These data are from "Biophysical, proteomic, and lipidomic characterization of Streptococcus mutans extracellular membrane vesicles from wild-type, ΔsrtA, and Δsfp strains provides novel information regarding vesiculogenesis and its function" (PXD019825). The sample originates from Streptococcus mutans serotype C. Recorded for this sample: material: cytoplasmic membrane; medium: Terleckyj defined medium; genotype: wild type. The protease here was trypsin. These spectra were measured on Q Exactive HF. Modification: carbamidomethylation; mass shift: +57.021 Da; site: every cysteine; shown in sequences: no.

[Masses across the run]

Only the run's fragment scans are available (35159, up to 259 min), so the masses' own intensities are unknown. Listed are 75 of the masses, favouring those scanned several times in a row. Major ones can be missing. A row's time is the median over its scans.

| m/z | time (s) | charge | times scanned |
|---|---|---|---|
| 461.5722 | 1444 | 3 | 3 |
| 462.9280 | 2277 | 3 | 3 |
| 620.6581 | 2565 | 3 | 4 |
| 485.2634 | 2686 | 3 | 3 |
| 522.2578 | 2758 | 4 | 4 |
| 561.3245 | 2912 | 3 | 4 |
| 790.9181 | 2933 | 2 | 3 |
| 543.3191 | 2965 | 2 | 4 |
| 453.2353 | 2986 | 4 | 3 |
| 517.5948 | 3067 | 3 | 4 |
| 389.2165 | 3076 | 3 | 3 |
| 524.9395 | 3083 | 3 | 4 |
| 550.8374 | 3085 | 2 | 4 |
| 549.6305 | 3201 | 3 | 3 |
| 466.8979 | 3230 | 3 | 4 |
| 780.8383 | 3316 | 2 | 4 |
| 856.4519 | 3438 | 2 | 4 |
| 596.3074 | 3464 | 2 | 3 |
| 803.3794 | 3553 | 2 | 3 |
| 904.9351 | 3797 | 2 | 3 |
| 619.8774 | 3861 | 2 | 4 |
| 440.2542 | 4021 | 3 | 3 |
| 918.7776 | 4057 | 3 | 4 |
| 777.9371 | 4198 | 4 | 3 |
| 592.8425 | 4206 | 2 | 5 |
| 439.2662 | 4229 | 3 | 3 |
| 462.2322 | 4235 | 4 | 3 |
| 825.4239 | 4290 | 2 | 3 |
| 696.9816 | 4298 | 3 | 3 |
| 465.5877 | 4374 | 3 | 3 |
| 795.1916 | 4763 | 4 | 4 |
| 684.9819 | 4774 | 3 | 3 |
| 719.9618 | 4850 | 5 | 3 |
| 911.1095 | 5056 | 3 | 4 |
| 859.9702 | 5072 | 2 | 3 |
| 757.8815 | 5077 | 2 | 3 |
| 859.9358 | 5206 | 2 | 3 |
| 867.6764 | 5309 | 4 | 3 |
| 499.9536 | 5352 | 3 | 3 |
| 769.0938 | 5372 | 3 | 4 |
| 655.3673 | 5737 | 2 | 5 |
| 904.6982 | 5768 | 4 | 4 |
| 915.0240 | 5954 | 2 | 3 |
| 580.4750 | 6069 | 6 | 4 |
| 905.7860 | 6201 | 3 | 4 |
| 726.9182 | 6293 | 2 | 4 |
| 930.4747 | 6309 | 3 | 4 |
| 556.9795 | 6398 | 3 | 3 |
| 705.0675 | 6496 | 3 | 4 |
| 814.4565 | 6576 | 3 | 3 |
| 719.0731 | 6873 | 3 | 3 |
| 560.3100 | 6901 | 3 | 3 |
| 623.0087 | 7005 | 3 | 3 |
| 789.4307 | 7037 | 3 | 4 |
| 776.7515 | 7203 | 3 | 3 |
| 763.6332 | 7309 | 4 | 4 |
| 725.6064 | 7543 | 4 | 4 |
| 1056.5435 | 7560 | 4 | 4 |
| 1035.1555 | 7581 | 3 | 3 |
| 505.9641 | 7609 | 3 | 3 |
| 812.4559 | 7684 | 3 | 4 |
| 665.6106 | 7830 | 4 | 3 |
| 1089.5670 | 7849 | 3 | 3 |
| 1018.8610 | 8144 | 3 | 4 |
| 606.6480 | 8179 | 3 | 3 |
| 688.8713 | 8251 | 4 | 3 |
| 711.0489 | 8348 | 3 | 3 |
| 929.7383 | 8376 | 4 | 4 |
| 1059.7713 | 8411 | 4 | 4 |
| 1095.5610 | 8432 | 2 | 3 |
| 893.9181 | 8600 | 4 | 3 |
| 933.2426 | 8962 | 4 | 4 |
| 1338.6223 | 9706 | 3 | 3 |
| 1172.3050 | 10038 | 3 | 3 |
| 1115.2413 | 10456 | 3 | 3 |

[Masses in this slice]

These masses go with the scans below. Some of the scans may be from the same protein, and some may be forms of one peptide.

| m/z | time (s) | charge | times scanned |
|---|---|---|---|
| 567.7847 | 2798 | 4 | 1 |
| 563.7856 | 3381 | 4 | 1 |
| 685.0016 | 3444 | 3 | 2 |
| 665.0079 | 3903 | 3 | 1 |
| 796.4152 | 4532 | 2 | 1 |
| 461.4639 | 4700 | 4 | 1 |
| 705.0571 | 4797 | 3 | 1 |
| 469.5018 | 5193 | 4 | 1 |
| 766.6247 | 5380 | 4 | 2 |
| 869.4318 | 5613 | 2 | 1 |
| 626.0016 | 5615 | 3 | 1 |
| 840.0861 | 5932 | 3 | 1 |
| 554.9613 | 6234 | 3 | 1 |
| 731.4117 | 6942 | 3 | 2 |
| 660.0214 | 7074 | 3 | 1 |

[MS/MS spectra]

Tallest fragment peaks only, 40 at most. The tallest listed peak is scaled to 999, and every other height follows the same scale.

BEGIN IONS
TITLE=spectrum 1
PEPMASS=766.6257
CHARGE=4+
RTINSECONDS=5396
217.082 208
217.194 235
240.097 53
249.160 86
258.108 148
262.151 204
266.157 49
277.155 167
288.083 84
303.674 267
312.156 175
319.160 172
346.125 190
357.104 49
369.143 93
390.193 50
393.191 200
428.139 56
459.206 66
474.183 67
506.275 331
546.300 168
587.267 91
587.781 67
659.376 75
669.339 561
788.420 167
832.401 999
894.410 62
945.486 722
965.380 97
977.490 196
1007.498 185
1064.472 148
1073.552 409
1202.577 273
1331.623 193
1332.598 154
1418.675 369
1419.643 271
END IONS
Candidates, best first: none found

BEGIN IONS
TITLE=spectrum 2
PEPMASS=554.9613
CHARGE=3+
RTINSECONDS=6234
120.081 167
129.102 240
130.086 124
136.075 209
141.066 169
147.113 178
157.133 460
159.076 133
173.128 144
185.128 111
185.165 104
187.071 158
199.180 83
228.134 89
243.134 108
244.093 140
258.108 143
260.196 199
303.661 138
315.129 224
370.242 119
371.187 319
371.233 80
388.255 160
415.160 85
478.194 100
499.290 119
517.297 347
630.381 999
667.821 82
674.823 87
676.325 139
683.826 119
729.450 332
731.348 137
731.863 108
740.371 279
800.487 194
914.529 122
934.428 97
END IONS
Candidates, best first: {"ADQYASLNAVLEQLK": "high, 99%"}
From: tRNA (Adenosine(37)-N6)-threonylcarbamoyltransferase complex dimerization subunit type 1 TsaB (tsaB, A0AAX1K0E1)
Ions assigned: y5 (630.381); y4 (517.297); y6 (729.450); y1-H2O (129.102); b3 (315.129); immonium Y (136.075); y2 (260.196); y7 (800.487); y1 (147.113); y3 (388.255); b2 (187.071); int(EQ) (258.108); int(DQ) (244.093); a2 (159.076); y1-NH3 (130.086); y8 (914.529); y4-H2O (499.290); y3-H2O (370.242); int(LE) (243.134); b4 (478.194); b9 (934.428); int(LN) (228.134); y3-NH3 (371.233)

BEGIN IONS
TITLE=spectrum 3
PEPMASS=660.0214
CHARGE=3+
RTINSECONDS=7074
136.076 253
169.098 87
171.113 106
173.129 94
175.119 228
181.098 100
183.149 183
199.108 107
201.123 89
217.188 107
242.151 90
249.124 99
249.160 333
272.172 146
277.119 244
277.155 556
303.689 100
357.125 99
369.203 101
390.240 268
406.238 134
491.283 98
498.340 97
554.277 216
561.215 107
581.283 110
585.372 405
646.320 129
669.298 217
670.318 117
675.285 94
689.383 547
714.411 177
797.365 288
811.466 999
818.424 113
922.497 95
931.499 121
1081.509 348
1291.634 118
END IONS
Candidates, best first: {"LYLVPTPIGNLQDMTFR": "high, 99%"}
From: Ribosomal RNA small subunit methyltransferase I (rsmI, A0AAX1K2L7)
Ions assigned: b2 (277.155); y9 (1081.509); a2 (249.160); y6 (797.365); b3 (390.240); immonium Y (136.076); y1 (175.119); y5 (669.298); y4 (554.277); y11^2 (646.320); y11 (1291.634)
Apparently also in the isolation window: EMNFGIFEAQPESLLPR [z=3] - y2 (272.172); y4 (498.340); y5 (585.372); y6 (714.411); y7 (811.466)

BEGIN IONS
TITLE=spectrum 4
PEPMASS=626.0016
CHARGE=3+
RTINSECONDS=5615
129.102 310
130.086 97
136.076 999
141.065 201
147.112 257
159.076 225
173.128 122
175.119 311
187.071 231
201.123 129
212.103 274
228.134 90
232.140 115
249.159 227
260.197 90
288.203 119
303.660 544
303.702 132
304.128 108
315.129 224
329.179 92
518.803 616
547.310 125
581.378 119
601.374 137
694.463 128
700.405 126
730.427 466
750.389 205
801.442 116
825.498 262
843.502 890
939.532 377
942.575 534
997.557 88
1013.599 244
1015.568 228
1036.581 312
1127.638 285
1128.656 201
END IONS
Compared with scan 2, the neutral mass is about 213.12 Da heavier. The peaks in common include scan 2's b2 and b3. Moved by the same mass: scan 2's y3 to 601.374 (y5 here), y4 to 730.427 (y6 here), y5 to 843.502 (y7 here), y6 to 942.575 (y8 here), y7 to 1013.599 (y9 here).
Candidates, best first: {"ADQYASLNAVLEQLKGR": "high, 99%"}
From: tRNA (Adenosine(37)-N6)-threonylcarbamoyltransferase complex dimerization subunit type 1 TsaB (tsaB, A0AAX1K0E1)
Ions assigned: immonium Y (136.076); y7 (843.502); y8 (942.575); y6 (730.427); y1 (175.119); y10 (1127.638); y7-H2O (825.498); y9 (1013.599); b2 (187.071); a2 (159.076); b3 (315.129); y5 (601.374); int(SL) (201.123); int(SL-CO) (173.128); y2 (232.140); int(LN) (228.134)

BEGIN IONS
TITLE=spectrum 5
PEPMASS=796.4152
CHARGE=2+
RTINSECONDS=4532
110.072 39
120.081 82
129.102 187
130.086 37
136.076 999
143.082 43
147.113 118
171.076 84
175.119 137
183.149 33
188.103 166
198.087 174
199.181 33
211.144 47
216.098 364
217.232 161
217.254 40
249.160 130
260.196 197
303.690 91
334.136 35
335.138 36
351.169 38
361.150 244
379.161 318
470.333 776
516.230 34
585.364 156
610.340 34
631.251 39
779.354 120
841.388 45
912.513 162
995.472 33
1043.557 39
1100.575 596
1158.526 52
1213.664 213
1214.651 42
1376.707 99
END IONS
Candidates, best first: {"NTYIGMNNVDPILK": "fairly high, 90%"}
From: ABC transporter permease (IGS65_007390, A0AAX1K1R0)
Ions assigned: immonium Y (136.076); y4 (470.333); y10 (1100.575); b2 (216.098); b3 (379.161); b3-H2O (361.150); y11 (1213.664); y2 (260.196); y1-H2O (129.102); b2-H2O (198.087); a2 (188.103); y8 (912.513); y5 (585.364); y1 (147.113); y12 (1376.707); int(PI) (211.144); y9 (1043.557); a3 (351.169); y1-NH3 (130.086); int(PI-CO) (183.149)

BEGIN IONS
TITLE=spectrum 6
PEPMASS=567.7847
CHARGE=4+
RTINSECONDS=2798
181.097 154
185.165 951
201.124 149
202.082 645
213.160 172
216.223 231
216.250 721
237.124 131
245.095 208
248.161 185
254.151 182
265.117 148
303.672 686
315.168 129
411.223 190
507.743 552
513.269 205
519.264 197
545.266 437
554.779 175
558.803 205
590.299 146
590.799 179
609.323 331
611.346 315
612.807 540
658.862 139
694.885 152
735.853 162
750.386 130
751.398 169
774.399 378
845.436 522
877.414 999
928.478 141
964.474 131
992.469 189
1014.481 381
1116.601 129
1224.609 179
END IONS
Candidates, best first: {"SKSGHPGVVMGAAPM[Oxidation]AYSLYTK": "fairly high, 90%"}
From: Transketolase (tkt, Q8DW01)
Ions assigned: y7 (845.436); y9^2 (545.266); y6 (774.399); y5 (611.346); y9-CH4SO^2 (513.269); b11^2 (519.264); y3 (411.223); y8 (992.469); y2 (248.161); int(PGV) (254.151); b13^2+i (590.799); b12^2 (554.779); b13^2 (590.299); y8-CH4SO (928.478); b8 (750.386)

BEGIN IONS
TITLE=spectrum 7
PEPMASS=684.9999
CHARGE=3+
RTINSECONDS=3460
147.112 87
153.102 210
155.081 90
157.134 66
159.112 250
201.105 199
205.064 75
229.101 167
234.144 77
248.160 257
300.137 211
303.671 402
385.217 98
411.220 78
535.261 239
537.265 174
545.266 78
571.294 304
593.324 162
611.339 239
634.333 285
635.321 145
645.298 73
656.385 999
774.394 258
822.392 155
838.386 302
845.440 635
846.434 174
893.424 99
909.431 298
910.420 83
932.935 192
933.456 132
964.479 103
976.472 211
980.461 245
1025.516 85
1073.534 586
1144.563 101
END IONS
Compared with scan 6, this peptide measures about 215.13 Da lighter. Recurring here: that scan's y2, y3, y5, y6 and y7. Moved by the same mass: that scan's b8 to 535.261 (b6 here).
Candidates, best first: {"SGHPGVVM[Oxidation]GAAPMAYSLYTK": "high, 99%"}
From: Transketolase (tkt, Q8DW01)
Ions assigned: y7 (845.440); y9 (1073.534); b9 (838.386); b10 (909.431); b7 (634.333); y6 (774.394); y2 (248.160); b11 (980.461); b6 (535.261); y5 (611.339); int(APM) (300.137); y8 (976.472); int(PM-CO) (201.105); y9^2 (537.265); int(PM) (229.101); y5-H2O (593.324); y10 (1144.563); int(PG) (155.081); y1 (147.112); y3 (411.220); int(M[Oxidation]G) (205.064)

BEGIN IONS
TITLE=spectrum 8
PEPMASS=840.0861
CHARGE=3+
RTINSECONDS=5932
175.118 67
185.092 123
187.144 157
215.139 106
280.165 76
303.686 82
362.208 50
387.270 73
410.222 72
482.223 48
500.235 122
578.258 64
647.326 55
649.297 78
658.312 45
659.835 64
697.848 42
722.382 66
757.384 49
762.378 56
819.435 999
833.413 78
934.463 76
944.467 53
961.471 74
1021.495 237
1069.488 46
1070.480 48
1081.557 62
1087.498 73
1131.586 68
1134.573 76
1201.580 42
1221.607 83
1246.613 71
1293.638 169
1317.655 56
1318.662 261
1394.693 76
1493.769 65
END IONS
Candidates, best first: {"SGNSLAQVSDAGLPSISDPGYDLVR": "high, 99%"}
From: Ribosomal RNA small subunit methyltransferase I (rsmI, A0AAX1K2L7)
Ions assigned: y7 (819.435); y12 (1318.662); y9 (1021.495); int(PS) (185.092); int(PSISD) (500.235); y11 (1221.607); y8 (934.463); y10 (1134.573); y3 (387.270); b12 (1087.498); y7^2 (410.222); y1 (175.118); y6 (722.382); y12^2 (659.835); b8 (757.384); b12-NH3 (1070.480); b12-H2O (1069.488); b7 (658.312)

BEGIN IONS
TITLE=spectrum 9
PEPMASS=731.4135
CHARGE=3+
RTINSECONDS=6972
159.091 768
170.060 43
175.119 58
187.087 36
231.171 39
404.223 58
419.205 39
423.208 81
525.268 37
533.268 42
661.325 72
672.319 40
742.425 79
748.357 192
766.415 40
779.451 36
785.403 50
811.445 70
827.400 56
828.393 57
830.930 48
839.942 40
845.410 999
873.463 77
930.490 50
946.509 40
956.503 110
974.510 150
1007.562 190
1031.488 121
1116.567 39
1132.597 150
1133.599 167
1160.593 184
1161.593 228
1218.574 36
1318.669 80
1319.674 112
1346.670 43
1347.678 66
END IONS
Candidates, best first: no confident match
Part of the spectrum fits: DFRPLLMTWWPSQETQR [z=3] - y1 (175.119); y3 (404.223); b3 (419.205); y4 (533.268); y5 (661.325); b6 (742.425); y6 (748.357); y7 (845.410); b7 (873.463); b8 (974.510); y8 (1031.488); b9 (1160.593); b10 (1346.670)

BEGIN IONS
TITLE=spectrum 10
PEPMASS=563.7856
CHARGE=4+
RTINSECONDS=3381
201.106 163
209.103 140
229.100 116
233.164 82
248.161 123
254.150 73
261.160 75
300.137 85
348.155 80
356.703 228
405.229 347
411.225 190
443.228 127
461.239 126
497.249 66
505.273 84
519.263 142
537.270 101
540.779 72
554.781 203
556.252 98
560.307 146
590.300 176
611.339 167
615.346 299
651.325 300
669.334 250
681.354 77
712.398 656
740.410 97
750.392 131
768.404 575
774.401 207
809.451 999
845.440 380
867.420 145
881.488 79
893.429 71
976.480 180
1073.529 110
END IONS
Against scan 6, the neutral mass is about 16.00 Da lighter. Recurring here: scan 6's b11^2, b12^2, b13^2, y2, y3, y5, y6 and y7. Moved by the same mass, divided by the ion's charge: scan 6's y8 to 976.480, y9^2 to 537.270.
Candidates, best first: {"SKSGHPGVVMGAAPMAYSLYTK": "high, 99%"}
From: Transketolase (tkt, Q8DW01)
Ions assigned: y7 (845.440); b7 (651.325); y6 (774.401); b12^2 (554.781); y3 (411.225); y8 (976.480); b13^2 (590.300); y5 (611.339); b11^2 (519.263); b8 (750.392); y2 (248.161); y9 (1073.529); y9^2 (537.270); int(APM) (300.137); int(PGV) (254.150); b5 (497.249)
Apparently also in the isolation window: AHPYSIVIPPPNVTGK [z=3] - b2 (209.103); b5 (556.252); y6 (615.346); b6 (669.334); y7 (712.398); b7 (768.404); y8 (809.451); b8 (881.488)

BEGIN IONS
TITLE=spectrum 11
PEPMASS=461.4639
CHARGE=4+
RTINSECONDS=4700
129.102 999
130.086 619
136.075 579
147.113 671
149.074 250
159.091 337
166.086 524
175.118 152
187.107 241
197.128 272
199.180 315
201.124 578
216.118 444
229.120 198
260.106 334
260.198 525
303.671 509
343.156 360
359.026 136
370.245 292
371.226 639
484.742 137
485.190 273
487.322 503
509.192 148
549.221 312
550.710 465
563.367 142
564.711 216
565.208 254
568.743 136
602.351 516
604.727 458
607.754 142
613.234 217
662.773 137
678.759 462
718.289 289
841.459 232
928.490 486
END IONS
Candidates, best first: {"QVDEQAYM[Oxidation]EDLRAMK": "low, 50%", "QVDEQAYMEDLRAM[Oxidation]K": "very low, 10%"}
Too few site-determining ions to place the modification firmly.
From: Uncharacterized protein (SMU_197c, Q8DW77), if the peptide is right
Ions assigned under the best match: y1-H2O (129.102); y1 (147.113); y1-NH3 (130.086); immonium Y (136.075); b3 (343.156)

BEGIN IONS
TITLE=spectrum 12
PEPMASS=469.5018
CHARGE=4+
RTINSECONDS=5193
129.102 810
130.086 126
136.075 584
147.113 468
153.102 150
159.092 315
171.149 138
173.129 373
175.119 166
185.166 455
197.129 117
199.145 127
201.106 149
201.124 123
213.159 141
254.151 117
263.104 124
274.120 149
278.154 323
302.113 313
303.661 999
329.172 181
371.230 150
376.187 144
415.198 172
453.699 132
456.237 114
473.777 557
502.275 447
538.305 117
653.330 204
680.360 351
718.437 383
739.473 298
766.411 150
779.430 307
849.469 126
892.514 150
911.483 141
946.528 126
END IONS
Candidates, best first: {"KNHSISLMPTIDFLMK": "fairly high, 90%"}
From: tRNA (Adenosine(37)-N6)-threonylcarbamoyltransferase complex dimerization subunit type 1 TsaB (tsaB, A0AAX1K0E1)
Ions assigned: y1-H2O (129.102); y1 (147.113); y2 (278.154); y5 (653.330); y6 (766.411); b8 (911.483); y7-H2O (849.469); y1-NH3 (130.086); y4 (538.305); b8^2 (456.237)

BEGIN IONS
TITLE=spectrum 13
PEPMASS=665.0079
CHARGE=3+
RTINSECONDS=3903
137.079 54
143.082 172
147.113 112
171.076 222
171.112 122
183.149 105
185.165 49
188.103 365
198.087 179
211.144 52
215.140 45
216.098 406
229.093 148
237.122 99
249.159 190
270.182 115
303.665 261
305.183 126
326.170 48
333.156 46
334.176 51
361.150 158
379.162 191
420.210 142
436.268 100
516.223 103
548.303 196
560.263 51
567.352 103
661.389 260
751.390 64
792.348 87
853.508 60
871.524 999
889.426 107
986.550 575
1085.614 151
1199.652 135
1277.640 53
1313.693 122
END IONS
Against scan 5, the neutral mass is about 401.19 Da heavier. Recurring here: that scan's b2, b3 and y1. Moved by the same mass: that scan's y2 to 661.389 (y6 here), y4 to 871.524 (y8 here), y5 to 986.550 (y9 here), y8 to 1313.693 (y12 here).
Candidates, best first: {"NTYIGMNNVDPILKDSAK": "high, 99%"}
From: ABC transporter permease (IGS65_007390, A0AAX1K1R0)
Ions assigned: y8 (871.524); y9 (986.550); b2 (216.098); a2 (188.103); y6 (661.389); y5 (548.303); b3 (379.162); b2-H2O (198.087); b3-H2O (361.150); y10 (1085.614); int(NN) (229.093); y4 (420.210); y11 (1199.652); y3 (305.183); y12 (1313.693); int(IG) (171.112); y1 (147.113); int(PI-CO) (183.149); int(PILKD) (567.352); y8^2 (436.268); y14^2 (751.390); y8-H2O (853.508); int(PI) (211.144); int(YIG) (334.176); int(DPI) (326.170)

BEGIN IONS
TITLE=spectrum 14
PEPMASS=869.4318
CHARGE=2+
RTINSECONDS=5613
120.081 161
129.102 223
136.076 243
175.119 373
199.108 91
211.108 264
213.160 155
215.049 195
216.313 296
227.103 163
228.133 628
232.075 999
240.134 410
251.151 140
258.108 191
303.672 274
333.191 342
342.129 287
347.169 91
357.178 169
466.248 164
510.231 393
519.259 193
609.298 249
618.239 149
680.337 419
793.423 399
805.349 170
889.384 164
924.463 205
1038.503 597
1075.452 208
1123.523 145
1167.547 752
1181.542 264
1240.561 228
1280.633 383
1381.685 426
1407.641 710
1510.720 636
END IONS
Candidates, best first: {"VQETLENMLAVYGDR": "high, 99%"}
From: Ribosomal RNA small subunit methyltransferase I (rsmI, A0AAX1K2L7)
Ions assigned: y10 (1167.547); y13 (1510.720); b2 (228.133); y9 (1038.503); y12 (1381.685); y6 (680.337); y7 (793.423); y4 (510.231); y11 (1280.633); y1 (175.119); b2-NH3 (211.108); y5 (609.298); immonium Y (136.076); y8 (924.463); int(QE) (258.108); b3 (357.178); y3 (347.169)

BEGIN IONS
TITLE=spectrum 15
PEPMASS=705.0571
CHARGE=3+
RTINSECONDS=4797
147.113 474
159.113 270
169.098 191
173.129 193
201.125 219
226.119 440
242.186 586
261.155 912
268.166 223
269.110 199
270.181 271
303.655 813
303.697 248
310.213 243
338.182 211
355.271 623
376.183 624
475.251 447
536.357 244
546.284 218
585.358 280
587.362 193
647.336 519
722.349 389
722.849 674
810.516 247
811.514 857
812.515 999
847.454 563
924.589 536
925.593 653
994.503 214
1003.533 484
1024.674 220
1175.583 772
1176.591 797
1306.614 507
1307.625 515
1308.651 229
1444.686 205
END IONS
Candidates, best first: no confident match

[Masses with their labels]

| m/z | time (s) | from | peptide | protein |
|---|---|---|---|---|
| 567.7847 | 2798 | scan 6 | SKSGHPGVVMGAAPM[Oxidation]AYSLYTK | tkt |
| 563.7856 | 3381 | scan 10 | SKSGHPGVVMGAAPMAYSLYTK | tkt |
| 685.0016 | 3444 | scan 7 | SGHPGVVM[Oxidation]GAAPMAYSLYTK | tkt |
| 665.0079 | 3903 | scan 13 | NTYIGMNNVDPILKDSAK | ABC transporter permease (A0AAX1K1R0) |
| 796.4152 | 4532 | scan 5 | NTYIGMNNVDPILK | ABC transporter permease (A0AAX1K1R0) |
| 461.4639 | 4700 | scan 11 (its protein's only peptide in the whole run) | QVDEQAYM[Oxidation]EDLRAMK (only a guess) | Uncharacterized protein (Q8DW77), if the peptide is right (rests on one peptide) |
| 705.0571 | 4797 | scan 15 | unknown | - |
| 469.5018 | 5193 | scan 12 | KNHSISLMPTIDFLMK | tsaB |
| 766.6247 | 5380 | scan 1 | unknown | - |
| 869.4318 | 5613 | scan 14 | VQETLENMLAVYGDR | rsmI |
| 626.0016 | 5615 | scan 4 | ADQYASLNAVLEQLKGR | tsaB |
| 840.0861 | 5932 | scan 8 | SGNSLAQVSDAGLPSISDPGYDLVR | rsmI |
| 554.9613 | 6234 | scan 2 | ADQYASLNAVLEQLK | tsaB |
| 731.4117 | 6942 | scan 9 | unknown | - |
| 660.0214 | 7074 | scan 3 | LYLVPTPIGNLQDMTFR | rsmI |

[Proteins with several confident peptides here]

- Scans 2, 4 and 12: 3 peptides of tRNA (Adenosine(37)-N6)-threonylcarbamoyltransferase complex dimerization subunit type 1 TsaB (tsaB, A0AAX1K0E1). These scans cover residues 33-48 and 133-149 of its 228 residues.
- Scans 3, 8 and 14: 3 peptides of Ribosomal RNA small subunit methyltransferase I (rsmI, A0AAX1K2L7). These scans cover residues 16-32, 85-109 and 177-191 of its 288 residues.
- Scans 5 and 13: 2 peptides of ABC transporter permease (IGS65_007390, A0AAX1K1R0). These scans cover residues 96-113 of its 210 residues.
- Scans 6, 7 and 10: 2 peptides of Transketolase (tkt, Q8DW01). These scans cover residues 20-41 of its 658 residues.